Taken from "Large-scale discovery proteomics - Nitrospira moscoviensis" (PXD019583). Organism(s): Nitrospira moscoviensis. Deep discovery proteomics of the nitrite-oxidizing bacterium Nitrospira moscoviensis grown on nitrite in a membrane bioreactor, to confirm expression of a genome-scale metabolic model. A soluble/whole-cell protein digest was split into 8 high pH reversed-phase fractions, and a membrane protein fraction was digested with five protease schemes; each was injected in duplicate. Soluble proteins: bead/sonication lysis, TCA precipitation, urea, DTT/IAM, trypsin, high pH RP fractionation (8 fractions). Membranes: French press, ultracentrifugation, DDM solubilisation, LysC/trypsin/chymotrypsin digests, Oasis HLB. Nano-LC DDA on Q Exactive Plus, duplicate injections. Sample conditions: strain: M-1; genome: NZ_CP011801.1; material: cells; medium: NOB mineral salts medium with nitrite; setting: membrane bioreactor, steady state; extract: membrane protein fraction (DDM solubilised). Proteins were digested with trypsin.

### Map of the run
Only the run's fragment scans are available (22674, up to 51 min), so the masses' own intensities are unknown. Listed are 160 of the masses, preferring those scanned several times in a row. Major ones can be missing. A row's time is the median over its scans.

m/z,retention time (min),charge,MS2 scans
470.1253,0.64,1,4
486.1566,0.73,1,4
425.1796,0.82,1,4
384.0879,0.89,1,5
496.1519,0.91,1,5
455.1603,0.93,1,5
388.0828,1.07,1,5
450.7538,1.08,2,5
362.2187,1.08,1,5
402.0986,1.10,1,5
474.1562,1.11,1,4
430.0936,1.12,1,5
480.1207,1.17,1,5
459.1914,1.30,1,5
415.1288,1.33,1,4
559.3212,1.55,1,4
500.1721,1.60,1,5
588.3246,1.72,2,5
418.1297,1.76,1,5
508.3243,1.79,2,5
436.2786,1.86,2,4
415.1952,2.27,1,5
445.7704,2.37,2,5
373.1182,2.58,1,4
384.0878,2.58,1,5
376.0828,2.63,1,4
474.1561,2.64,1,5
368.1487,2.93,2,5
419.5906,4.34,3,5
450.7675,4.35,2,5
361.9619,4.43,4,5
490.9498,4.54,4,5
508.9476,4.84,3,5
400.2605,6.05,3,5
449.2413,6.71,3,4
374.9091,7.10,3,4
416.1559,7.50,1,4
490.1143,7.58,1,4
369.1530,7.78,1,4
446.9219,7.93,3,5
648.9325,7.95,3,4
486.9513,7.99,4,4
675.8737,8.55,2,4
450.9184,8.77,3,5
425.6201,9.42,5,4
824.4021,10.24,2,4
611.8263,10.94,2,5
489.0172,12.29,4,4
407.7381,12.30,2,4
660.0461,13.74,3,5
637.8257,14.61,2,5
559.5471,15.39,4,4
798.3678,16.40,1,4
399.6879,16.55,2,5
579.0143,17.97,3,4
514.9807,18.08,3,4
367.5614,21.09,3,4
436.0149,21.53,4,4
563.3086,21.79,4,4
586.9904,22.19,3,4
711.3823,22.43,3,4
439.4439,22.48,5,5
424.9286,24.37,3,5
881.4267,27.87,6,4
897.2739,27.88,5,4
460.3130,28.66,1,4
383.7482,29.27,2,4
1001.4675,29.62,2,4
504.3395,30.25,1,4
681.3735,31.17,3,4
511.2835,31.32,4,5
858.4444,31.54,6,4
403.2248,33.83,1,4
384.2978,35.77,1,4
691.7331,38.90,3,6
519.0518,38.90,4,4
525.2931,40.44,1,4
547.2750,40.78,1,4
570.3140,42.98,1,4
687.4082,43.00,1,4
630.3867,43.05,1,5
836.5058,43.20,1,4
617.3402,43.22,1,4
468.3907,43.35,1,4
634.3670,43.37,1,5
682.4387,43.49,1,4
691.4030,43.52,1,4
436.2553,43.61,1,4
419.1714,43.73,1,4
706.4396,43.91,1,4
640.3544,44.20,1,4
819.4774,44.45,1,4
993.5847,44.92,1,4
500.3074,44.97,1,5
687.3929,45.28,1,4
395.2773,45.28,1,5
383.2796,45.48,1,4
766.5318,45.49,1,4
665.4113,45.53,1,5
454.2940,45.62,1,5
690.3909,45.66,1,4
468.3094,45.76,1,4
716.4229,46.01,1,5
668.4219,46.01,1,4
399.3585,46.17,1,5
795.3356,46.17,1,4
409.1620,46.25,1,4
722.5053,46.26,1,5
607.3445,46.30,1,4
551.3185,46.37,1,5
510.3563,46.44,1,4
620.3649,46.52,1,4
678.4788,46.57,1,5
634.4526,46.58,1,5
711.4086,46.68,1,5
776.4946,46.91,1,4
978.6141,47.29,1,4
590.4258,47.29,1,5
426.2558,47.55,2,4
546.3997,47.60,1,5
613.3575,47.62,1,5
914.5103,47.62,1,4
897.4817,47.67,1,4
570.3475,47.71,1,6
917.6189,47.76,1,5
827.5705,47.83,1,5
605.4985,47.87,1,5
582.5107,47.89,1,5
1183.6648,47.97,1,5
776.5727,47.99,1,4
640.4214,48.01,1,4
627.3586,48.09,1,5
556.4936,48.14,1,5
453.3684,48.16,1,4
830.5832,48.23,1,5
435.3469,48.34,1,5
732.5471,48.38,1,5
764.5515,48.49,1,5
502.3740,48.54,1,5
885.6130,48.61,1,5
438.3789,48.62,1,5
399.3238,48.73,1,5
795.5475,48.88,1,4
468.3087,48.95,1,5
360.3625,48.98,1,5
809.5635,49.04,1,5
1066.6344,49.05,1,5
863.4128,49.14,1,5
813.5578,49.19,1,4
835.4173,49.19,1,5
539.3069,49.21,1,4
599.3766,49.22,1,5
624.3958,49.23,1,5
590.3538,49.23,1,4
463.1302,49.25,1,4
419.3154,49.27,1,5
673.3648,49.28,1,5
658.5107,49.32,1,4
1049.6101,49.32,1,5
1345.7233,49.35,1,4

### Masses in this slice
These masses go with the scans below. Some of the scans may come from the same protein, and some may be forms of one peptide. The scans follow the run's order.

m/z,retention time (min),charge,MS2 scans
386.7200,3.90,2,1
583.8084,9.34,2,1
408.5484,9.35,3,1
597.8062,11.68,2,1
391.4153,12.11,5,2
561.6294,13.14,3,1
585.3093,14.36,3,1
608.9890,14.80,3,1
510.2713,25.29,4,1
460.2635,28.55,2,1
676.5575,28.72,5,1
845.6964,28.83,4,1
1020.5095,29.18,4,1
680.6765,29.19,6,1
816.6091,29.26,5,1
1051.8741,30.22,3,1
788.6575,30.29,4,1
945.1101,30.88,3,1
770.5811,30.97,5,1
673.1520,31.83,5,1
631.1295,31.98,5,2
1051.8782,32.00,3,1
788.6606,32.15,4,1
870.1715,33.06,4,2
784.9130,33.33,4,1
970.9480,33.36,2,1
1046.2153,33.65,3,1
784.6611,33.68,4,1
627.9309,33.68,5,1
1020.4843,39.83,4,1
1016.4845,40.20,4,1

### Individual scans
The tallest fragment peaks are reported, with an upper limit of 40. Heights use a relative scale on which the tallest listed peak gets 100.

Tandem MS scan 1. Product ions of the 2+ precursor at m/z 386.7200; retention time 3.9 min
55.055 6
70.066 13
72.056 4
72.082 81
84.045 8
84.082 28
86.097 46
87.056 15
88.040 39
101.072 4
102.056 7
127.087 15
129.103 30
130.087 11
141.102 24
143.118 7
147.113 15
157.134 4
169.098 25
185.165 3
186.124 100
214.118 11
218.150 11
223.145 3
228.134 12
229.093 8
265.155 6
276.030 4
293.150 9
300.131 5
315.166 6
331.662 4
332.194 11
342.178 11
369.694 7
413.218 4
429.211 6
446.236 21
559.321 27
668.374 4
Annotated peaks:
- 147.11: y_1
- 218.15: y_2
- 332.19: y_3
- 446.24: y_4
- 559.32: y_5
- 214.12: b_2
- 129.10: y_1-H2O
- 130.09: y_1-NH3
- 315.17: y_3-NH3
- 429.21: y_4-NH3
- 87.06: a_1
- 186.12: a_2
- 228.13: int. LN
- 229.09: int. NN
- 300.13: int. NNA
- 342.18: int. LNN
- 413.22: int. LNNA
- 72.08: V immonium
- 84.08: K-NH3 immonium
- 86.10: L/I immonium
Suggested sequence: NVLNNAK (0.99)
From: Putative Nitrite oxidoreductase, alpha subunit (NITMOv2_4538, A0A0K2GJY5)

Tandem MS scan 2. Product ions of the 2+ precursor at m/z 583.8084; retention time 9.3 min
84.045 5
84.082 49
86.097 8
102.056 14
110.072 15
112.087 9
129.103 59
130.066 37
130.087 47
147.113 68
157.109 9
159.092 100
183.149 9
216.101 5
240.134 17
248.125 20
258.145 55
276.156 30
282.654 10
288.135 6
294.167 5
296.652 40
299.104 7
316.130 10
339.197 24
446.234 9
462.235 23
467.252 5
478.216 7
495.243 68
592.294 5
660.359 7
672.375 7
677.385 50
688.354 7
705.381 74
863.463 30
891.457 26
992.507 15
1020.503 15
Annotated peaks:
- 147.11: y_1
- 276.16: y_2
- 462.24: y_3
- 672.38: y_5
- 294.17: b_2
- 495.24: b_4
- 248.13: b_4^2
- 592.29: b_5
- 296.65: b_5^2
- 705.38: b_6
- 891.46: b_7
- 446.23: b_7^2
- 1020.50: b_8
- 129.10: y_1-H2O
- 130.09: y_1-NH3
- 258.15: y_2-H2O
- 478.22: b_4-NH3
- 288.14: b_5-NH3^2
- 688.35: b_6-NH3
- 677.39: a_6
- 863.46: a_7
- 992.51: a_8
- 316.13: int. WE
- 84.05: E-H2O immonium
- 84.08: K-NH3 immonium
- 86.10: L/I immonium
- 102.06: E immonium
- 110.07: H immonium
- 112.09: R-NH3 immonium
- 159.09: W immonium
Suggested sequence: RHSNPLWEK (0.99)
From: Putative Nitrite oxidoreductase, alpha subunit (NITMOv2_4538, A0A0K2GJY5)

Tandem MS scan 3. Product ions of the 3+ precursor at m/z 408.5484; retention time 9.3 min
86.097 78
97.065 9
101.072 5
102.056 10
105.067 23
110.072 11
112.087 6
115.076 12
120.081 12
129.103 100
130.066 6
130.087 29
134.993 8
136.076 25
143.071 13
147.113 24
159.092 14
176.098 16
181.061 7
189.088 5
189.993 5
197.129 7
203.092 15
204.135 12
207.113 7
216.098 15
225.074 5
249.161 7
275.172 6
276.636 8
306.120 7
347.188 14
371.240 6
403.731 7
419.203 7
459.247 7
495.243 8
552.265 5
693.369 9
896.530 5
Annotated peaks:
- 147.11: y_1
- 176.10: b_2^2
- 552.27: b_4
- 276.64: b_4^2
- 129.10: y_1-H2O
- 130.09: y_1-NH3
- 130.07: y_2-NH3^2
- 86.10: L/I immonium
- 102.06: E immonium
- 110.07: H immonium
- 112.09: R-NH3 immonium
- 159.09: W immonium
Suggested sequence: RH[+57.0215]SNPLWEK (0.20); [+57.0215]-RHSNPLWEK (0.20)
From: Putative Nitrite oxidoreductase, alpha subunit (NITMOv2_4538, A0A0K2GJY5), if the peptide is right

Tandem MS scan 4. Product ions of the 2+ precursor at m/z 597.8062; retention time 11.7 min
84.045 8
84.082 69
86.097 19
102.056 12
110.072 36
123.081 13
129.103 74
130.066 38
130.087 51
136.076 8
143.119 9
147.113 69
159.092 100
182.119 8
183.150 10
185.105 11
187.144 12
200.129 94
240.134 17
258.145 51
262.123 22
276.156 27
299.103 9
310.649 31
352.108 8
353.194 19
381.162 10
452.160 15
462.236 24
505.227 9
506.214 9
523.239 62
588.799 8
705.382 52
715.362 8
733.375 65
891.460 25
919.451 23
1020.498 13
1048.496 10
Against scan 2, this peptide measures about 28.00 Da heavier. The peaks in common include that scan's y_1, y_2 and y_3. Shifted by that mass, divided by the ion's charge: scan 2's b_4 to 523.24, b_4^2 to 262.12, b_5^2 to 310.65, b_6 to 733.38, b_7 to 919.45.
Annotated peaks:
- 147.11: y_1
- 276.16: y_2
- 462.24: y_3
- 185.11: b_1
- 523.24: b_4
- 262.12: b_4^2
- 310.65: b_5^2
- 733.38: b_6
- 919.45: b_7
- 1048.50: b_8
- 129.10: y_1-H2O
- 130.09: y_1-NH3
- 258.15: y_2-H2O
- 505.23: b_4-H2O
- 506.21: b_4-NH3
- 715.36: b_6-H2O
- 705.38: a_6
- 891.46: a_7
- 1020.50: a_8
- 588.80: parent-H2O^2
- 84.05: E-H2O immonium
- 84.08: K-NH3 immonium
- 86.10: L/I immonium
- 102.06: E immonium
- 110.07: H immonium
- 159.09: W immonium
Suggested sequence: [+27.9949]-RHSNPLWEK (0.85)
From: Putative Nitrite oxidoreductase, alpha subunit (NITMOv2_4538, A0A0K2GJY5)

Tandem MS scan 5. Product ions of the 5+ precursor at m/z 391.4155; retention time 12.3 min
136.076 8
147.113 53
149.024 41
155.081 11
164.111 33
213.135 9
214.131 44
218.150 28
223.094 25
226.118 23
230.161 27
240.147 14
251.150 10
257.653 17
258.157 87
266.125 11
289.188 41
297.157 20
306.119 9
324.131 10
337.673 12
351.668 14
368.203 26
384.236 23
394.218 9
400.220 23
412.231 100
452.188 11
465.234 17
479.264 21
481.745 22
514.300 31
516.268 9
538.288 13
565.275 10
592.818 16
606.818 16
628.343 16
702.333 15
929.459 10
Annotated peaks:
- 147.11: y_1
- 218.15: y_2
- 289.19: y_3
- 514.30: y_5
- 257.65: y_5^2
- 628.34: y_6
- 258.16: b_2
- 412.23: b_4
- 481.75: b_9^2
- 538.29: b_10^2
- 606.82: b_11^2
- 400.22: y_4-NH3
- 240.15: b_2-H2O
- 394.22: b_4-H2O
- 230.16: a_2
- 384.24: a_4
- 155.08: int. PG
- 226.12: int. PQ
- 251.15: int. LH
- 266.13: int. HQ
- 297.16: int. PQA
- 306.12: int. GEH-H2O
- 324.13: int. GEH
- 452.19: int. GEHQ
- 516.27: int. HQLH
Suggested sequence: RTPGVGEHQLHINPQAAK (0.99)
From: Putative Nitrite oxidoreductase, alpha subunit (NITMOv2_4538, A0A0K2GJY5)

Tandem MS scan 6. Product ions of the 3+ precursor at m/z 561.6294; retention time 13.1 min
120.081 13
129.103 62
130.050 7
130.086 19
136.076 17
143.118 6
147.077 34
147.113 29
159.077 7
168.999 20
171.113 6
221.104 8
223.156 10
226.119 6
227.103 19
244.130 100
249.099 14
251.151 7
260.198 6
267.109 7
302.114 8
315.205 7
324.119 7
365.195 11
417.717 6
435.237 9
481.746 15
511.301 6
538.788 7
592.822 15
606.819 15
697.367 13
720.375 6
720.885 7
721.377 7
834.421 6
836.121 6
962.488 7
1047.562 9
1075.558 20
Against scan 5, this peptide measures about 270.17 Da lighter. Recurring here: scan 5's b_9^2 and b_11^2. Shifted by that mass: scan 5's y_5 to 244.13 (y_2 here).
Annotated peaks:
- 147.08: y_1
- 244.13: y_2
- 511.30: b_5
- 697.37: b_7
- 834.42: b_8
- 417.72: b_8^2
- 962.49: b_9
- 481.75: b_9^2
- 1075.56: b_10
- 606.82: b_11^2
- 720.38: b_13^2
- 130.05: y_1-NH3
- 226.12: y_2-H2O
- 227.10: y_2-NH3
- 223.16: int. LH-CO
- 249.10: int. EH-H2O
- 251.15: int. LH
- 267.11: int. EH
- 365.20: int. HIN
Suggested sequence: RTPGVGEHQLHINPQ (0.99)
From: Putative Nitrite oxidoreductase, alpha subunit (NITMOv2_4538, A0A0K2GJY5)

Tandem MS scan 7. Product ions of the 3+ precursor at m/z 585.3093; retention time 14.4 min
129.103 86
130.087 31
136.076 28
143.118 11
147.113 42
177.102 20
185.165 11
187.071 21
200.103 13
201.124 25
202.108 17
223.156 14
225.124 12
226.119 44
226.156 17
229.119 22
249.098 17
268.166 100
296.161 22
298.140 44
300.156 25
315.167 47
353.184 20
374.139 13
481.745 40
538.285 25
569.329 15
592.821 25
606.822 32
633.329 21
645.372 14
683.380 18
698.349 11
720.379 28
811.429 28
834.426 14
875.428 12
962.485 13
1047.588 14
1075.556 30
Relative to scan 6, the neutral mass is about 71.04 Da heavier. The peaks in common include scan 6's b_8, b_9, b_9^2, b_10, b_11^2 and b_13^2. Moved by the same mass: that scan's y_2 to 315.17 (y_3 here).
Annotated peaks:
- 315.17: y_3
- 834.43: b_8
- 962.49: b_9
- 481.75: b_9^2
- 1075.56: b_10
- 538.29: b_10^2
- 606.82: b_11^2
- 720.38: b_13^2
- 200.10: y_2-H2O
- 298.14: y_3-NH3
Suggested sequence: RTPGVGEHQLHINPQA (0.85)
From: Putative Nitrite oxidoreductase, alpha subunit (NITMOv2_4538, A0A0K2GJY5)

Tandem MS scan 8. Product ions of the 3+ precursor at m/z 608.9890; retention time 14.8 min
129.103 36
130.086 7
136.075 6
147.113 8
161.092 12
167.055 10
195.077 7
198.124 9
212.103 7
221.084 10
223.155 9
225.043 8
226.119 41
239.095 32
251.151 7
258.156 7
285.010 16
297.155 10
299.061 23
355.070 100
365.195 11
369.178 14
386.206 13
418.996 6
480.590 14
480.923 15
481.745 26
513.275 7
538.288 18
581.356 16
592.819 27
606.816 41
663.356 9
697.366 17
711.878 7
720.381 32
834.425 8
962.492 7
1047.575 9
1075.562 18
Against scan 7, this peptide measures about 71.04 Da heavier. The peaks in common include that scan's b_8, b_9, b_9^2, b_10, b_10^2, b_11^2 and b_13^2. Shifted by that mass: scan 7's y_3 to 386.21 (y_4 here).
Annotated peaks:
- 161.09: y_2
- 386.21: y_4
- 258.16: b_2
- 697.37: b_7
- 834.43: b_8
- 962.49: b_9
- 481.75: b_9^2
- 1075.56: b_10
- 538.29: b_10^2
- 606.82: b_11^2
- 663.36: b_12^2
- 720.38: b_13^2
- 369.18: y_4-NH3
- 1047.58: a_10
- 297.16: int. PQA
- 365.20: int. HIN
Suggested sequence: RTPGVGEHQLHINPQAA (0.99)
From: Putative Nitrite oxidoreductase, alpha subunit (NITMOv2_4538, A0A0K2GJY5)

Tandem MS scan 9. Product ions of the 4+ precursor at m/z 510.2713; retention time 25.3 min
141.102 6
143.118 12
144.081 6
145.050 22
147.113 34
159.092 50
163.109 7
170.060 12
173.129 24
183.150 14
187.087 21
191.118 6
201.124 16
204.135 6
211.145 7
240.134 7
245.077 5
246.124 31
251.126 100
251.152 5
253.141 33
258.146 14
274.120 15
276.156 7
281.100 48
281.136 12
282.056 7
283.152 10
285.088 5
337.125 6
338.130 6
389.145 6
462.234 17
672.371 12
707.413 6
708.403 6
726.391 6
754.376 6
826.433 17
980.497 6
Against scan 2, the neutral mass is about 871.45 Da heavier. The peaks in common include scan 2's y_1, y_2, y_3 and y_5.
Annotated peaks:
- 147.11: y_1
- 276.16: y_2
- 462.23: y_3
- 672.37: y_5
- 826.43: y_13^2
- 201.12: b_2
- 258.15: y_2-H2O
- 173.13: a_2
- 389.15: int. SWD
- 159.09: W immonium
Suggested sequence: LSWDEIKRHSNPLWEK (0.90)
From: Putative Nitrite oxidoreductase, alpha subunit (NITMOv2_4538, A0A0K2GJY5)

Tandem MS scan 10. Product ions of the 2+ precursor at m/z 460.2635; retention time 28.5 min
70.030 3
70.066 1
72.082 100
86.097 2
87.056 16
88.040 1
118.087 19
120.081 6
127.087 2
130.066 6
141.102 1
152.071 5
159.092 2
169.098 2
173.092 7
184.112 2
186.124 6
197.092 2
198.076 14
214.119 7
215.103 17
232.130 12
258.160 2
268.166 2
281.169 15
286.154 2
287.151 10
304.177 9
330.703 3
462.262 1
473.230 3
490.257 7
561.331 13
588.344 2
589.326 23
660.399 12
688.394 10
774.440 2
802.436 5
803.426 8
Annotated peaks:
- 118.09: y_1
- 232.13: y_2
- 304.18: b_2
- 490.26: b_3
- 589.33: b_4
- 688.39: b_5
- 802.44: b_6
- 214.12: y_2-H2O
- 215.10: y_2-NH3
- 287.15: b_2-NH3
- 473.23: b_3-NH3
- 462.26: a_3
- 561.33: a_4
- 660.40: a_5
- 774.44: a_6
- 258.16: int. WV-CO
- 286.15: int. WV
- 72.08: V immonium
- 87.06: N immonium
- 120.08: F immonium
- 159.09: W immonium
Suggested sequence: FRWVVNV (0.98)
From: Putative Nitrite oxidoreductase, alpha subunit (NITMOv2_4538, A0A0K2GJY5)

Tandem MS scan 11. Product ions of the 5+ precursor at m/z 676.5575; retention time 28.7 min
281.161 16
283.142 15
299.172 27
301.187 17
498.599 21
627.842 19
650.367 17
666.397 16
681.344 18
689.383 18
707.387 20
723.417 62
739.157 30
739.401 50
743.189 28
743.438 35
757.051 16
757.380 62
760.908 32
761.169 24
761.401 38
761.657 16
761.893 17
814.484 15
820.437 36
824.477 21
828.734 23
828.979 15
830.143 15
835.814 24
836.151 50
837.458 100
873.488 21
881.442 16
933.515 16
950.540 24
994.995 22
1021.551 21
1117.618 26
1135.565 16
Annotated peaks:
- 666.40: y_5
- 723.42: y_6
- 837.46: y_7
- 950.54: y_8
- 689.38: y_13^2
- 299.17: b_3
- 820.44: y_7-NH3
- 933.52: y_8-NH3
- 281.16: b_3-H2O
- 760.91: b_13-H2O^2
- 761.40: b_13-NH3^2
- 1135.57: b_20-NH3^2
Suggested sequence: QAVPLHREQVGWHYVNSGIDAALNGTYRVK (0.60)
From: Putative Nitrite oxidoreductase, alpha subunit (NITMOv2_4538, A0A0K2GJY5), if the peptide is right

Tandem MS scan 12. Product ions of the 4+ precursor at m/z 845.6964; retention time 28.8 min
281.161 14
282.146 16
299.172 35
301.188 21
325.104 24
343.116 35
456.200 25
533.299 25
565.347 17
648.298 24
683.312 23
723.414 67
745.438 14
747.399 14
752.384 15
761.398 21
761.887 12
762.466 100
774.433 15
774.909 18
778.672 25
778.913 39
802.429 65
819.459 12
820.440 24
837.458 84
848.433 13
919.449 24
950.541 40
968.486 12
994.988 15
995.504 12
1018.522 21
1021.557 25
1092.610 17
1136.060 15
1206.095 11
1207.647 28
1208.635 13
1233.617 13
Annotated peaks:
- 565.35: y_4
- 723.41: y_6
- 837.46: y_7
- 950.54: y_8
- 1092.61: y_10
- 1207.65: y_11
- 299.17: b_3
- 820.44: y_7-NH3
- 281.16: b_3-H2O
- 282.15: b_3-NH3
- 1206.10: b_22-H2O^2
Suggested sequence: QAVPLHREQVGWHYVNSGIDAALNGTYRVK via the M+1 peak (0.55)
From: Putative Nitrite oxidoreductase, alpha subunit (NITMOv2_4538, A0A0K2GJY5), if the peptide is right

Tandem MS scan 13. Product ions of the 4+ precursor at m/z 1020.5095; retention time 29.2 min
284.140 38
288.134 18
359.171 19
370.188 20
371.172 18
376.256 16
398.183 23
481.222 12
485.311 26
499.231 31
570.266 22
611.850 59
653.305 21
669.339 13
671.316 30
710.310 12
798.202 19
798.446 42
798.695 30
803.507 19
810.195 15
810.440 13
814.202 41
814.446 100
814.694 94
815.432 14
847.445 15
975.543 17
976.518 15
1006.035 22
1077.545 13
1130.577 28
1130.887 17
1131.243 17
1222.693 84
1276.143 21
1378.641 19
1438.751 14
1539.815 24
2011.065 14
Annotated peaks:
- 376.26: y_3
- 803.51: y_7
- 1222.69: y_11
- 611.85: y_11^2
- 1539.82: y_14
- 2011.07: y_18
- 1006.04: y_18^2
- 398.18: b_4-H2O
- 499.23: b_5-H2O
- 570.27: b_6-H2O
- 671.32: b_7-H2O
- 359.17: int. WTA
- 371.17: int. PWS
Suggested sequence: AGTWTATPWSGAGLAVHTGEDPFNITTDPNAHGKEIKTK via the M+2 peak (0.30); AGTWTATPWSGAGIAVHTGEDPFNITTDPNAHGKEIKTK via the M+2 peak (0.30)
From: Putative Nitrite oxidoreductase, alpha subunit (NITMOv2_4538, A0A0K2GJY5), if the peptide is right

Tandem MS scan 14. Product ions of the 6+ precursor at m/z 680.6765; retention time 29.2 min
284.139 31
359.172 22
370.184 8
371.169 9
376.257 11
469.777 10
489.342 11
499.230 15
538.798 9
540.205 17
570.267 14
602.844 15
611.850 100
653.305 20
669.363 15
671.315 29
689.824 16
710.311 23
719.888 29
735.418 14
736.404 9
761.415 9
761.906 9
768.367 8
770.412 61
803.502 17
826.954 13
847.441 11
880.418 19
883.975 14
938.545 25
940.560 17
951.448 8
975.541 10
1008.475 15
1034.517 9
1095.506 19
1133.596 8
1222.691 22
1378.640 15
Annotated peaks:
- 376.26: y_3
- 489.34: y_4
- 803.50: y_7
- 940.56: y_8
- 1222.69: y_11
- 611.85: y_11^2
- 669.36: y_12^2
- 719.89: y_13^2
- 770.41: y_14^2
- 826.95: y_15^2
- 883.98: y_16^2
- 602.84: y_11-H2O^2
- 761.91: y_14-NH3^2
- 499.23: b_5-H2O
- 570.27: b_6-H2O
- 671.32: b_7-H2O
- 768.37: b_8-H2O
- 284.14: int. PW
- 359.17: int. WTA
- 371.17: int. PWS
Suggested sequence: AGTWTATPWSGAGLAVHTGEDPFNITTDPNAHGKEIKTK via the M+2 peak (0.40); AGTWTATPWSGAGIAVHTGEDPFNITTDPNAHGKEIKTK via the M+2 peak (0.40); AGTWTATPWSGAGLAVHTGEDPFN[+0.9840]ITTDPNAHGKEIKTK via the M+1 peak (0.05)
From: Putative Nitrite oxidoreductase, alpha subunit (NITMOv2_4538, A0A0K2GJY5)

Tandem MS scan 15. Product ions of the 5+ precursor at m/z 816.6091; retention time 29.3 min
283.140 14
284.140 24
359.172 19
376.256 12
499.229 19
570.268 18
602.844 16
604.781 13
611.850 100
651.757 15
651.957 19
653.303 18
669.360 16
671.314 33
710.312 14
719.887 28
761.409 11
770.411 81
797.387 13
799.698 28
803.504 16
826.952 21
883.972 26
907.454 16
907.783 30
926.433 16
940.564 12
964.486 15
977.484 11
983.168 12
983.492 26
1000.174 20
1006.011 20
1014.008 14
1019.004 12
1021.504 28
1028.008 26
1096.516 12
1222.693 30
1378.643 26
Annotated peaks:
- 376.26: y_3
- 803.50: y_7
- 940.56: y_8
- 1222.69: y_11
- 611.85: y_11^2
- 669.36: y_12^2
- 719.89: y_13^2
- 770.41: y_14^2
- 826.95: y_15^2
- 883.97: y_16^2
- 907.45: y_25^3
- 602.84: y_11-H2O^2
- 761.41: y_14-H2O^2
- 499.23: b_5-H2O
- 570.27: b_6-H2O
- 671.31: b_7-H2O
- 283.14: int. PNA
- 284.14: int. PW
- 359.17: int. WTA
- 907.78: y_25^3+i
Suggested sequence: AGTWTATPWSGAGLAVHTGEDPFNITTDPNAHGKEIKTK via the M+2 peak (0.35); AGTWTATPWSGAGIAVHTGEDPFNITTDPNAHGKEIKTK via the M+2 peak (0.35); AGTWTATPWSGAGLAVHTGEDPFN[+0.9840]ITTDPNAHGKEIKTK via the M+1 peak (0.20)
From: Putative Nitrite oxidoreductase, alpha subunit (NITMOv2_4538, A0A0K2GJY5)

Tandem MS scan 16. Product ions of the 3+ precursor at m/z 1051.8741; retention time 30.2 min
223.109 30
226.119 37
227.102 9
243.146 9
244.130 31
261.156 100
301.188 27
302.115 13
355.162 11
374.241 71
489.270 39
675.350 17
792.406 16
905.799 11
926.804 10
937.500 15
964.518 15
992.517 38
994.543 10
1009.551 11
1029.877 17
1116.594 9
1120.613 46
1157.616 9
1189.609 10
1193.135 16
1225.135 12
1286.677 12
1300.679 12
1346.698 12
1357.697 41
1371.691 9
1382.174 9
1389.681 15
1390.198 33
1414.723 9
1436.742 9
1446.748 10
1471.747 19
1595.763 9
Annotated peaks:
- 261.16: y_2
- 374.24: y_3
- 489.27: y_4
- 675.35: y_5
- 792.41: b_7
- 992.52: b_9
- 1120.61: b_10
- 1346.70: b_12
- 1189.61: b_21^2
- 1389.68: b_24^2
- 243.15: y_2-H2O
- 244.13: y_2-NH3
- 223.11: a_2
- 964.52: a_9
- 1029.88: parent-CH4SO^3
- 227.10: int. PE
- 302.12: int. WD
- 355.16: int. PEQ
Suggested sequence: SYSGRIQSLKPEQIERLGGMM[+15.9949]VWDLNK via the M+2 peak (0.35); SYSGRIQSLKPEQIERLGGM[+15.9949]MVWDLNK via the M+2 peak (0.35); SYSGRIQSLKPEQ[+0.9840]IERLGGMM[+15.9949]VWDLNK via the M+1 peak (0.20)
From: Putative Nitrite oxidoreductase, alpha subunit (NITMOv2_4538, A0A0K2GJY5)

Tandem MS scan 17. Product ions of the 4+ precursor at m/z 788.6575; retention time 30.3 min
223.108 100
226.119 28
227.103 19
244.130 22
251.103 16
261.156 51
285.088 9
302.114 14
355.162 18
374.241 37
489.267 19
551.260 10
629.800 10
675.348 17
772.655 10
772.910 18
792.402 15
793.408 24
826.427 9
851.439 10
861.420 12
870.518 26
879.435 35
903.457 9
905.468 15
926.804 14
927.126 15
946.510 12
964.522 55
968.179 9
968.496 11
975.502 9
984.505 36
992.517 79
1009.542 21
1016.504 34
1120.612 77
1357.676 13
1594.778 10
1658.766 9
Annotated peaks:
- 261.16: y_2
- 374.24: y_3
- 489.27: y_4
- 675.35: y_5
- 903.46: y_15^2
- 1016.50: y_17^2
- 251.10: b_2
- 551.26: b_5
- 792.40: b_7
- 879.44: b_8
- 992.52: b_9
- 1120.61: b_10
- 793.41: b_21^3
- 826.43: b_22^3
- 926.80: b_24^3
- 244.13: y_2-NH3
- 984.51: y_17-CH4SO^2
- 861.42: b_8-H2O
- 223.11: a_2
- 851.44: a_8
- 964.52: a_9
- 772.66: parent-CH4SO^4
- 227.10: int. PE
- 302.11: int. WD
- 355.16: int. PEQ
- 772.91: parent-CH4SO^4+i
Suggested sequence: SYSGRIQSLKPEQIERLGGM[+15.9949]MVWDLNK (0.85); SYSGRIQSLKPEQIERLGGMM[+15.9949]VWDLNK (0.10)
From: Putative Nitrite oxidoreductase, alpha subunit (NITMOv2_4538, A0A0K2GJY5)

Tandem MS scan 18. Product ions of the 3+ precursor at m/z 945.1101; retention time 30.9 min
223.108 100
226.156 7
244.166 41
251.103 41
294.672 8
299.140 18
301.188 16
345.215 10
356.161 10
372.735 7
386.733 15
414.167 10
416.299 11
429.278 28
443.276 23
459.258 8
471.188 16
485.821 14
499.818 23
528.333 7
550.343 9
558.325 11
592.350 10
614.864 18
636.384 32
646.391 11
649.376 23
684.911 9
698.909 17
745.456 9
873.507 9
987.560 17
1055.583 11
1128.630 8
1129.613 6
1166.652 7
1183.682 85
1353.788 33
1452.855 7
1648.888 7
Annotated peaks:
- 244.17: y_2
- 345.22: y_3
- 459.26: y_4
- 558.33: y_5
- 1128.63: y_11
- 251.10: b_2
- 414.17: b_3
- 226.16: y_2-H2O
- 223.11: a_2
Suggested sequence: SYYYGEEVGYWNH[+57.0215]GDTALIVNTPK (0.20); SYYYGE[+57.0215]EVGYWNHGDTALIVNTPK (0.05); SYYYGEE[+57.0215]VGYWNHGDTALIVNTPK (0.05)
From: Putative Nitrite oxidoreductase, alpha subunit (NITMOv2_4538, A0A0K2GJY5), if the peptide is right

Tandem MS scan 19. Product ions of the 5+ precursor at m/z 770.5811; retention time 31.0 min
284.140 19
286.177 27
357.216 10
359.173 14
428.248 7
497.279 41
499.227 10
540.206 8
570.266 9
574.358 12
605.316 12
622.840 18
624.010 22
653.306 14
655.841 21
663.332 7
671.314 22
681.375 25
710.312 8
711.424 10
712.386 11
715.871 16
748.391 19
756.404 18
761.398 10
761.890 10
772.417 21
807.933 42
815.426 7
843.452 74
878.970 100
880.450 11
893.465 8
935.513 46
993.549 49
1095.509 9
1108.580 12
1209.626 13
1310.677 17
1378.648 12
Annotated peaks:
- 574.36: y_5
- 711.42: y_6
- 993.55: y_9
- 497.28: y_9^2
- 1108.58: y_10
- 1209.63: y_11
- 605.32: y_11^2
- 1310.68: y_12
- 655.84: y_12^2
- 712.39: y_13^2
- 499.23: b_5-H2O
- 570.27: b_6-H2O
- 671.31: b_7-H2O
- 359.17: int. WTA
- 428.25: int. GKEI
Suggested sequence: AGTWTATPWSGAGLAVHTGEDPFNITTDPNAHGKEIK via the M+1 peak (0.35); AGTWTATPWSGAGLAVHTGEDPFN[+0.9840]ITTDPNAHGKEIK (0.10); AGTWTATPWSGAGIAVHTGEDPFN[+0.9840]ITTDPNAHGKEIK (0.10)
From: Putative Nitrite oxidoreductase, alpha subunit (NITMOv2_4538, A0A0K2GJY5), if the peptide is right

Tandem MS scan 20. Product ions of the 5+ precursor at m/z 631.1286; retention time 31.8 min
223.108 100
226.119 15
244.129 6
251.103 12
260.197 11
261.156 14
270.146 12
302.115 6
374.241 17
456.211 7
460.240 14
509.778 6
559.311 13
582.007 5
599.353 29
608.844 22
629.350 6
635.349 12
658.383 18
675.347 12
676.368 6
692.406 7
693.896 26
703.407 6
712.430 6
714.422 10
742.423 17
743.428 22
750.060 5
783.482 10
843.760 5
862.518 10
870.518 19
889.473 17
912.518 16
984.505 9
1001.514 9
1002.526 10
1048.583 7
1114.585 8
Annotated peaks:
- 261.16: y_2
- 374.24: y_3
- 675.35: y_5
- 251.10: b_2
- 244.13: y_2-NH3
- 223.11: a_2
Suggested sequence: SYSGRIQSLKPEQIERLGGMM[+15.9949]VWDLNK (0.30); SYSGRIQSLKPEQIERLGGM[+15.9949]MVWDLNK (0.30)
From: Putative Nitrite oxidoreductase, alpha subunit (NITMOv2_4538, A0A0K2GJY5), if the peptide is right

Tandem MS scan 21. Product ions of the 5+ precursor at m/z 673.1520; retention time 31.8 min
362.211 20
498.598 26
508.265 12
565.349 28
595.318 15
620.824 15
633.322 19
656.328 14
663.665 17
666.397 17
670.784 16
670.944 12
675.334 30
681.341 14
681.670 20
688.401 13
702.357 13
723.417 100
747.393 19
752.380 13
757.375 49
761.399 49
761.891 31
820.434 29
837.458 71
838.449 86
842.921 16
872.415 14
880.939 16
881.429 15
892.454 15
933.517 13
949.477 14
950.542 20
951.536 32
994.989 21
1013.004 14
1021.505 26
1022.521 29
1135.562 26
Annotated peaks:
- 565.35: y_4
- 666.40: y_5
- 723.42: y_6
- 362.21: y_6^2
- 837.46: y_7
- 950.54: y_8
- 842.92: b_14^2
- 892.45: b_15^2
- 949.48: b_16^2
- 633.32: b_16^3
- 1021.51: b_18^2
- 681.34: b_18^3
- 1135.56: b_20^2
- 757.38: b_20^3
- 820.43: y_7-NH3
- 933.52: y_8-NH3
- 595.32: y_11-H2O^2
- 752.38: b_13-H2O^2
- 681.67: b_18^3+i
Suggested sequence: [-17.0265]-QAVPLHREQVGWHYVNSGIDAALNGTYRVK (0.90)
From: Putative Nitrite oxidoreductase, alpha subunit (NITMOv2_4538, A0A0K2GJY5)

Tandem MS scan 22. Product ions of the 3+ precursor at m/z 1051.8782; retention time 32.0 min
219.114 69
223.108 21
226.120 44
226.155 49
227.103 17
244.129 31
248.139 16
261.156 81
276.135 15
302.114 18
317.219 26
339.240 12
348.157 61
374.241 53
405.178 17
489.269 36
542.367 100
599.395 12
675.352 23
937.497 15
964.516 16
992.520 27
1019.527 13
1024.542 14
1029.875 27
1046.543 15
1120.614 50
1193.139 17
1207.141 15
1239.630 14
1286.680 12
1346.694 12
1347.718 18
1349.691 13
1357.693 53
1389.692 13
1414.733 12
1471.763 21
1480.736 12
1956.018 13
Annotated peaks:
- 261.16: y_2
- 374.24: y_3
- 489.27: y_4
- 675.35: y_5
- 276.14: b_5^2
- 992.52: b_9
- 1120.61: b_10
- 1389.69: b_24^2
- 244.13: y_2-NH3
- 223.11: a_2
- 1029.88: parent-CH4SO^3
- 339.24: int. LKP
Suggested sequence: SYSGRIQSLKPEQIERLGGMM[+15.9949]VWDLNK via the M+2 peak (0.45); SYSGRIQSLKPEQIERLGGM[+15.9949]MVWDLNK via the M+2 peak (0.40)
From: Putative Nitrite oxidoreductase, alpha subunit (NITMOv2_4538, A0A0K2GJY5)

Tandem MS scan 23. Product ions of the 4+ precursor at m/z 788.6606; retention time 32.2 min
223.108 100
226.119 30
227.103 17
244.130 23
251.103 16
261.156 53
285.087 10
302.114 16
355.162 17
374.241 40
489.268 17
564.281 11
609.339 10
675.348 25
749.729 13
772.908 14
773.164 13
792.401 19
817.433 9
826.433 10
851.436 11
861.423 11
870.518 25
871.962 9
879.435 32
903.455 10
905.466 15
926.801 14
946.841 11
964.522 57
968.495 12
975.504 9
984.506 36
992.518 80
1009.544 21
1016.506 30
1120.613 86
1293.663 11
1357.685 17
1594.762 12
Same precursor as scan 17, but 2 min later. Recurring here: scan 17's b_22^3, b_24^3, y_2, y_3, y_4, y_5, y_15^2 and y_17^2.
Annotated peaks:
- 261.16: y_2
- 374.24: y_3
- 489.27: y_4
- 675.35: y_5
- 903.46: y_15^2
- 1016.51: y_17^2
- 251.10: b_2
- 792.40: b_7
- 879.44: b_8
- 992.52: b_9
- 1120.61: b_10
- 609.34: b_11^2
- 749.73: b_20^3
- 826.43: b_22^3
- 926.80: b_24^3
- 244.13: y_2-NH3
- 984.51: y_17-CH4SO^2
- 861.42: b_8-H2O
- 223.11: a_2
- 851.44: a_8
- 964.52: a_9
- 227.10: int. PE
- 302.11: int. WD
- 355.16: int. PEQ
Suggested sequence: SYSGRIQSLKPEQIERLGGM[+15.9949]MVWDLNK (0.80); SYSGRIQSLKPEQIERLGGMM[+15.9949]VWDLNK (0.10)
From: Putative Nitrite oxidoreductase, alpha subunit (NITMOv2_4538, A0A0K2GJY5)

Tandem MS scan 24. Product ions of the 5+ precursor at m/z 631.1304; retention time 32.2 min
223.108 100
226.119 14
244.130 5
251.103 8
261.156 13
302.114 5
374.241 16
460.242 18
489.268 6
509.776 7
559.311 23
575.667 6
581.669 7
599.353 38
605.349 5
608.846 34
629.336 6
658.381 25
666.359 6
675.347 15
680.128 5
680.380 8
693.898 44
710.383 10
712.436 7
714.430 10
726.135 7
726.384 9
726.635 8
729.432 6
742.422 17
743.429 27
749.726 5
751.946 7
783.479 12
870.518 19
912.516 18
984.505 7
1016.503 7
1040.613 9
Annotated peaks:
- 261.16: y_2
- 374.24: y_3
- 489.27: y_4
- 675.35: y_5
- 1016.50: y_17^2
- 251.10: b_2
- 244.13: y_2-NH3
- 984.51: y_17-CH4SO^2
- 223.11: a_2
Suggested sequence: SYSGRIQSLKPEQIERLGGMM[+15.9949]VWDLNK (0.30); SYSGRIQSLKPEQIERLGGM[+15.9949]MVWDLNK (0.30)
From: Putative Nitrite oxidoreductase, alpha subunit (NITMOv2_4538, A0A0K2GJY5), if the peptide is right

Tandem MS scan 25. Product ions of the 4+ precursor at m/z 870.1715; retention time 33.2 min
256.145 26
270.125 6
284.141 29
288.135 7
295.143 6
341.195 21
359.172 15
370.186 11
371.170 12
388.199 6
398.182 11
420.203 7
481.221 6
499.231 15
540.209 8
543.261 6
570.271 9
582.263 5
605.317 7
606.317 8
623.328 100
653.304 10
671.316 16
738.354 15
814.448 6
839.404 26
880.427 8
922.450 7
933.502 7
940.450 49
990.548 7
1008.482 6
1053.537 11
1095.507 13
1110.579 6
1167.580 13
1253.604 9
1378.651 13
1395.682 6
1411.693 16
Annotated peaks:
- 341.20: y_3
- 623.33: y_6
- 738.35: y_7
- 839.40: y_8
- 420.20: y_8^2
- 940.45: y_9
- 1053.54: y_10
- 1167.58: y_11
- 1411.69: y_13
- 1253.60: y_25^2
- 398.18: b_4-H2O
- 499.23: b_5-H2O
- 570.27: b_6-H2O
- 671.32: b_7-H2O
- 256.15: int. PW-CO
- 270.13: int. TW-H2O
- 284.14: int. PW
- 288.14: int. TW
- 359.17: int. WTA
- 371.17: int. PWS
Suggested sequence: AGTWTATPWSGAGLAVHTGEDPFNITTDPNAHGK (0.45); AGTWTATPWSGAGIAVHTGEDPFNITTDPNAHGK (0.45)
From: Putative Nitrite oxidoreductase, alpha subunit (NITMOv2_4538, A0A0K2GJY5)

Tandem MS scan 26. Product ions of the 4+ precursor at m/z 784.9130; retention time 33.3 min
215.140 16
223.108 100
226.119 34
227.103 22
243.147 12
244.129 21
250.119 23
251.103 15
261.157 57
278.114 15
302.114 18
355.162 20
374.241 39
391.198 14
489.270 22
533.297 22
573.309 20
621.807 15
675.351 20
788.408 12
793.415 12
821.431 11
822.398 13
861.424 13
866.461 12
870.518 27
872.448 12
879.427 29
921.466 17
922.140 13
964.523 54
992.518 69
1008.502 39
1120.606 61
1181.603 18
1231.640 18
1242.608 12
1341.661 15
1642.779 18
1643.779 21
Annotated peaks:
- 261.16: y_2
- 374.24: y_3
- 489.27: y_4
- 675.35: y_5
- 1008.50: y_17^2
- 251.10: b_2
- 879.43: b_8
- 992.52: b_9
- 1120.61: b_10
- 1181.60: b_21^2
- 921.47: b_24^3
- 243.15: y_2-H2O
- 244.13: y_2-NH3
- 861.42: b_8-H2O
- 223.11: a_2
- 964.52: a_9
- 227.10: int. PE
- 302.11: int. WD
- 355.16: int. PEQ
Suggested sequence: SYSGRIQSLKPEQIERLGGMMVWDLNK via the M+1 peak (0.90)
From: Putative Nitrite oxidoreductase, alpha subunit (NITMOv2_4538, A0A0K2GJY5)

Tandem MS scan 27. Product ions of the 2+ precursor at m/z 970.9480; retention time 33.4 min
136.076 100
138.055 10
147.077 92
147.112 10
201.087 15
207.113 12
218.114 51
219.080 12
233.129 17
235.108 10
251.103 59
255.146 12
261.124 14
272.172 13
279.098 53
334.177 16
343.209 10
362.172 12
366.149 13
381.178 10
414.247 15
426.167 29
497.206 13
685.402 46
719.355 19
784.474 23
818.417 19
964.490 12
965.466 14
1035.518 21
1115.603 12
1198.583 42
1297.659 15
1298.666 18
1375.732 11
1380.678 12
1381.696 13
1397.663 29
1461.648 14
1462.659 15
Annotated peaks:
- 147.08: y_1
- 218.11: y_2
- 381.18: y_3
- 964.49: y_8
- 1035.52: y_9
- 1198.58: y_10
- 1297.66: y_11
- 279.10: b_2
- 426.17: b_3
- 497.21: b_4
- 1461.65: b_12
- 201.09: y_2-NH3
- 251.10: a_2
- 207.11: int. YA-CO
- 219.08: int. AM[+15.9949]
- 235.11: int. YA
- 334.18: int. VYA
- 366.15: int. FAM[+15.9949]
- 136.08: Y immonium
- 1298.67: y_11+i
- 1462.66: b_12+i
Suggested sequence: DYFAM[+15.9949]VYANRVDVYAQ (0.99)
From: Putative Nitrite oxidoreductase, alpha subunit (NITMOv2_4538, A0A0K2GJY5)

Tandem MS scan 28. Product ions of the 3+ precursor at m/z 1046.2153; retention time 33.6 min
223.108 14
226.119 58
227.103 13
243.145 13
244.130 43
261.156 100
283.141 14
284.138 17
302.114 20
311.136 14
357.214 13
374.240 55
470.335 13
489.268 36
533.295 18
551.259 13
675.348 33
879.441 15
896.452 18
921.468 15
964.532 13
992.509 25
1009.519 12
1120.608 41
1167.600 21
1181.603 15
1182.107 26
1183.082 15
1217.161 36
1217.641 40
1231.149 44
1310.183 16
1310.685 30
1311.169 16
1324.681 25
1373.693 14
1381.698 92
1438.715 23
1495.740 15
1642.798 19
Annotated peaks:
- 261.16: y_2
- 374.24: y_3
- 489.27: y_4
- 675.35: y_5
- 551.26: b_5
- 879.44: b_8
- 992.51: b_9
- 1120.61: b_10
- 1181.60: b_21^2
- 1231.15: b_22^2
- 1381.70: b_24^2
- 243.15: y_2-H2O
- 244.13: y_2-NH3
- 357.21: y_3-NH3
- 223.11: a_2
- 227.10: int. PE
- 302.11: int. WD
- 1182.11: b_21^2+i
Suggested sequence: SYSGRIQSLKPEQIERLGGMMVWDLNK via the M+1 peak (0.90)
From: Putative Nitrite oxidoreductase, alpha subunit (NITMOv2_4538, A0A0K2GJY5)

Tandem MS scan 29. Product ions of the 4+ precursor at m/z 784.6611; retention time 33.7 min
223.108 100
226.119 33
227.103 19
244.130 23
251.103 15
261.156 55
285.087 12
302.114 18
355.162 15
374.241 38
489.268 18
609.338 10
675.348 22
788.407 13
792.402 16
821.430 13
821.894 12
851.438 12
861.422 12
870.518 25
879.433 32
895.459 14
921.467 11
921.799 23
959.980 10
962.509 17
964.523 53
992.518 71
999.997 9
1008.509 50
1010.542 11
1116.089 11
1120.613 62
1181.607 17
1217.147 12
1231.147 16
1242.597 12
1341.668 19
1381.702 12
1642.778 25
Against scan 17, the neutral mass is about 15.99 Da lighter. Recurring here: scan 17's b_7, b_8, b_9, b_10, y_2, y_3, y_4 and y_5. Moved by the same mass, divided by the ion's charge: that scan's b_24^3 to 921.47, y_15^2 to 895.46, y_17^2 to 1008.51.
Annotated peaks:
- 261.16: y_2
- 374.24: y_3
- 489.27: y_4
- 675.35: y_5
- 895.46: y_15^2
- 959.98: y_16^2
- 1008.51: y_17^2
- 962.51: y_25^3
- 251.10: b_2
- 792.40: b_7
- 879.43: b_8
- 992.52: b_9
- 1120.61: b_10
- 609.34: b_11^2
- 1116.09: b_20^2
- 1181.61: b_21^2
- 1231.15: b_22^2
- 1381.70: b_24^2
- 921.47: b_24^3
- 244.13: y_2-NH3
- 1000.00: y_17-NH3^2
- 861.42: b_8-H2O
- 223.11: a_2
- 851.44: a_8
- 964.52: a_9
- 227.10: int. PE
- 302.11: int. WD
- 355.16: int. PEQ
- 921.80: b_24^3+i
Suggested sequence: SYSGRIQSLKPEQIERLGGMMVWDLNK (0.99)
From: Putative Nitrite oxidoreductase, alpha subunit (NITMOv2_4538, A0A0K2GJY5)

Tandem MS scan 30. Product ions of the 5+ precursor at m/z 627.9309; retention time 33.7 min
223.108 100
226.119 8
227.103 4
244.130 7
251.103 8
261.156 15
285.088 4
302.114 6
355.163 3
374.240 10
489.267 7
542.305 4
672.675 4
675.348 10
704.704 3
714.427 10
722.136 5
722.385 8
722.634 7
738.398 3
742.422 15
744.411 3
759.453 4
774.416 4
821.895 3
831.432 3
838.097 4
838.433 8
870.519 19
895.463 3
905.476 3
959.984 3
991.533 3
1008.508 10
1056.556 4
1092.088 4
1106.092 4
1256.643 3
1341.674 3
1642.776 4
Same neutral mass as scan 29, in a different charge state and at about the same time. Recurring here: that scan's b_2, y_2, y_3, y_4, y_5, y_15^2, y_16^2 and y_17^2.
Annotated peaks:
- 261.16: y_2
- 374.24: y_3
- 489.27: y_4
- 675.35: y_5
- 774.42: y_6
- 831.43: y_14^2
- 895.46: y_15^2
- 959.98: y_16^2
- 1008.51: y_17^2
- 672.68: y_17^3
- 251.10: b_2
- 244.13: y_2-NH3
- 223.11: a_2
- 227.10: int. PE
- 302.11: int. WD
- 355.16: int. PEQ
Suggested sequence: SYSGRIQSLKPEQIERLGGMMVWDLNK (0.90)
From: Putative Nitrite oxidoreductase, alpha subunit (NITMOv2_4538, A0A0K2GJY5)

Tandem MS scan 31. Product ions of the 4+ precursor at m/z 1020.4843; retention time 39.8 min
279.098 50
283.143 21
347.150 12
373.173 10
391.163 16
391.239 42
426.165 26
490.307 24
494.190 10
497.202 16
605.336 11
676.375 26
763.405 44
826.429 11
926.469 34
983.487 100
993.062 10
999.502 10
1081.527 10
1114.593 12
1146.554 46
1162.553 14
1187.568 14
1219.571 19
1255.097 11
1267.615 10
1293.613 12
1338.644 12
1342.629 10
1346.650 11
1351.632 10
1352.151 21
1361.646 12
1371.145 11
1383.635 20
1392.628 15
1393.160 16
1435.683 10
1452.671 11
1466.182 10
Annotated peaks:
- 391.24: y_3
- 490.31: y_4
- 605.34: y_5
- 676.38: y_6
- 763.41: y_7
- 926.47: y_8
- 983.49: y_9
- 1146.55: y_10
- 1293.61: y_11
- 279.10: b_2
- 426.17: b_3
- 497.20: b_4
- 1219.57: b_20^2
- 1255.10: b_21^2
- 1392.63: b_24^2
- 1466.18: b_25^2
- 1383.64: b_24-H2O^2
- 373.17: int. SADV
Suggested sequence: DYFAMVYANRVDVYAQRM[+15.9949]LDASSTFYGYSADVMLK via the M+2 peak (0.60); DYFAM[+15.9949]VYANRVDVYAQRMLDASSTFYGYSADVMLK via the M+2 peak (0.30)
From: Putative Nitrite oxidoreductase, alpha subunit (NITMOv2_4538, A0A0K2GJY5)

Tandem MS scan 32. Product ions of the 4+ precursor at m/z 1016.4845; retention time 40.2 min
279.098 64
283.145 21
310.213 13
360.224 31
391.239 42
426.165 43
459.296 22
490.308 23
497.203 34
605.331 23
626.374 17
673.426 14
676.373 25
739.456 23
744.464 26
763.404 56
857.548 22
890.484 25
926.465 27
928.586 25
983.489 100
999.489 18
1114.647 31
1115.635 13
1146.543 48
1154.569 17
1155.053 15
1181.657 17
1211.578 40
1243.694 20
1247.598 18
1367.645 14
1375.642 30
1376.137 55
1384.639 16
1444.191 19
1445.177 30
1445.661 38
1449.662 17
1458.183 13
Annotated peaks:
- 391.24: y_3
- 490.31: y_4
- 605.33: y_5
- 676.37: y_6
- 763.40: y_7
- 926.47: y_8
- 983.49: y_9
- 1146.54: y_10
- 279.10: b_2
- 426.17: b_3
- 497.20: b_4
- 1445.66: b_12
- 1211.58: b_20^2
- 1384.64: b_24^2
- 1458.18: b_25^2
- 1375.64: b_24-H2O^2
- 1376.14: b_24-NH3^2
- 1449.66: b_25-NH3^2
Suggested sequence: DYFAMVYANRVDVYAQRMLDASSTFYGYSADVMLK via the M+2 peak (0.90)
From: Putative Nitrite oxidoreductase, alpha subunit (NITMOv2_4538, A0A0K2GJY5)

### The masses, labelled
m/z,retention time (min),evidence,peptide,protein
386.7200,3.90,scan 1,NVLNNAK,"Putative Nitrite oxidoreductase, alpha subunit (A0A0K2GJY5)"
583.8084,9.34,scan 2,RHSNPLWEK,"Putative Nitrite oxidoreductase, alpha subunit (A0A0K2GJY5)"
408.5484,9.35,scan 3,RH[+57.0215]SNPLWEK (only a guess),"Putative Nitrite oxidoreductase, alpha subunit (A0A0K2GJY5), if the peptide is right"
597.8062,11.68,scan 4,[+27.9949]-RHSNPLWEK,"Putative Nitrite oxidoreductase, alpha subunit (A0A0K2GJY5)"
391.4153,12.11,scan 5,RTPGVGEHQLHINPQAAK,"Putative Nitrite oxidoreductase, alpha subunit (A0A0K2GJY5)"
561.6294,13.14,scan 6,RTPGVGEHQLHINPQ,"Putative Nitrite oxidoreductase, alpha subunit (A0A0K2GJY5)"
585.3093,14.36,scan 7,RTPGVGEHQLHINPQA,"Putative Nitrite oxidoreductase, alpha subunit (A0A0K2GJY5)"
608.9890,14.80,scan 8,RTPGVGEHQLHINPQAA,"Putative Nitrite oxidoreductase, alpha subunit (A0A0K2GJY5)"
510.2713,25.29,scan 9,LSWDEIKRHSNPLWEK,"Putative Nitrite oxidoreductase, alpha subunit (A0A0K2GJY5)"
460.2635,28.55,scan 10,FRWVVNV,"Putative Nitrite oxidoreductase, alpha subunit (A0A0K2GJY5)"
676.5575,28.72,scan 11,QAVPLHREQVGWHYVNSGIDAALNGTYRVK (uncertain),"Putative Nitrite oxidoreductase, alpha subunit (A0A0K2GJY5), if the peptide is right"
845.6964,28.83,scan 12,QAVPLHREQVGWHYVNSGIDAALNGTYRVK via the M+1 peak (uncertain),"Putative Nitrite oxidoreductase, alpha subunit (A0A0K2GJY5), if the peptide is right"
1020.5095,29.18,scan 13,AGTWTATPWSGAGLAVHTGEDPFNITTDPNAHGKEIKTK via the M+2 peak (only a guess),"Putative Nitrite oxidoreductase, alpha subunit (A0A0K2GJY5), if the peptide is right"
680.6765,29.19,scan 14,AGTWTATPWSGAGLAVHTGEDPFNITTDPNAHGKEIKTK via the M+2 peak (I or L uncertain),"Putative Nitrite oxidoreductase, alpha subunit (A0A0K2GJY5)"
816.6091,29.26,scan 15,AGTWTATPWSGAGLAVHTGEDPFNITTDPNAHGKEIKTK via the M+2 peak (I or L uncertain),"Putative Nitrite oxidoreductase, alpha subunit (A0A0K2GJY5)"
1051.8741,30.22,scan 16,SYSGRIQSLKPEQIERLGGMM[+15.9949]VWDLNK via the M+2 peak (modification uncertain),"Putative Nitrite oxidoreductase, alpha subunit (A0A0K2GJY5)"
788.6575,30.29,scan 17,SYSGRIQSLKPEQIERLGGM[+15.9949]MVWDLNK (site uncertain),"Putative Nitrite oxidoreductase, alpha subunit (A0A0K2GJY5)"
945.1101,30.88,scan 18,SYYYGEEVGYWNH[+57.0215]GDTALIVNTPK (only a guess),"Putative Nitrite oxidoreductase, alpha subunit (A0A0K2GJY5), if the peptide is right"
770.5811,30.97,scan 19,AGTWTATPWSGAGLAVHTGEDPFNITTDPNAHGKEIK via the M+1 peak (only a guess),"Putative Nitrite oxidoreductase, alpha subunit (A0A0K2GJY5), if the peptide is right"
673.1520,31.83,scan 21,[-17.0265]-QAVPLHREQVGWHYVNSGIDAALNGTYRVK,"Putative Nitrite oxidoreductase, alpha subunit (A0A0K2GJY5)"
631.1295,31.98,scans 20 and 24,SYSGRIQSLKPEQIERLGGMM[+15.9949]VWDLNK (only a guess),"Putative Nitrite oxidoreductase, alpha subunit (A0A0K2GJY5), if the peptide is right"
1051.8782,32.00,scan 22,SYSGRIQSLKPEQIERLGGMM[+15.9949]VWDLNK via the M+2 peak (site uncertain),"Putative Nitrite oxidoreductase, alpha subunit (A0A0K2GJY5)"
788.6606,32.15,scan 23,SYSGRIQSLKPEQIERLGGM[+15.9949]MVWDLNK (site uncertain),"Putative Nitrite oxidoreductase, alpha subunit (A0A0K2GJY5)"
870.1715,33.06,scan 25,AGTWTATPWSGAGLAVHTGEDPFNITTDPNAHGK (I or L uncertain),"Putative Nitrite oxidoreductase, alpha subunit (A0A0K2GJY5)"
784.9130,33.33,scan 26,SYSGRIQSLKPEQIERLGGMMVWDLNK via the M+1 peak,"Putative Nitrite oxidoreductase, alpha subunit (A0A0K2GJY5)"
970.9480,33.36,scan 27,DYFAM[+15.9949]VYANRVDVYAQ,"Putative Nitrite oxidoreductase, alpha subunit (A0A0K2GJY5)"
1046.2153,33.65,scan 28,SYSGRIQSLKPEQIERLGGMMVWDLNK via the M+1 peak,"Putative Nitrite oxidoreductase, alpha subunit (A0A0K2GJY5)"
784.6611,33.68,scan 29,SYSGRIQSLKPEQIERLGGMMVWDLNK,"Putative Nitrite oxidoreductase, alpha subunit (A0A0K2GJY5)"
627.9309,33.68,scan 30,SYSGRIQSLKPEQIERLGGMMVWDLNK,"Putative Nitrite oxidoreductase, alpha subunit (A0A0K2GJY5)"
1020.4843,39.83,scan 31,DYFAMVYANRVDVYAQRM[+15.9949]LDASSTFYGYSADVMLK via the M+2 peak (site uncertain),"Putative Nitrite oxidoreductase, alpha subunit (A0A0K2GJY5)"
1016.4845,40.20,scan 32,DYFAMVYANRVDVYAQRMLDASSTFYGYSADVMLK via the M+2 peak,"Putative Nitrite oxidoreductase, alpha subunit (A0A0K2GJY5)"

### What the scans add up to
- Scans 1, 2, 4, 5, 6, 7, 8, 9, 10, 14, 15, 16, 17, 21, 22, 23, 25, 26, 27, 28, 29, 30, 31 and 32: 14 peptides of Putative Nitrite oxidoreductase, alpha subunit (NITMOv2_4538, A0A0K2GJY5). These scans cover residues 413-439, 441-470, 569-607, 649-662, 756-790, 888-903 and 944-961 of its 1145 residues. Scans 3, 11, 12, 13, 18, 19, 20 and 24 may belong here too.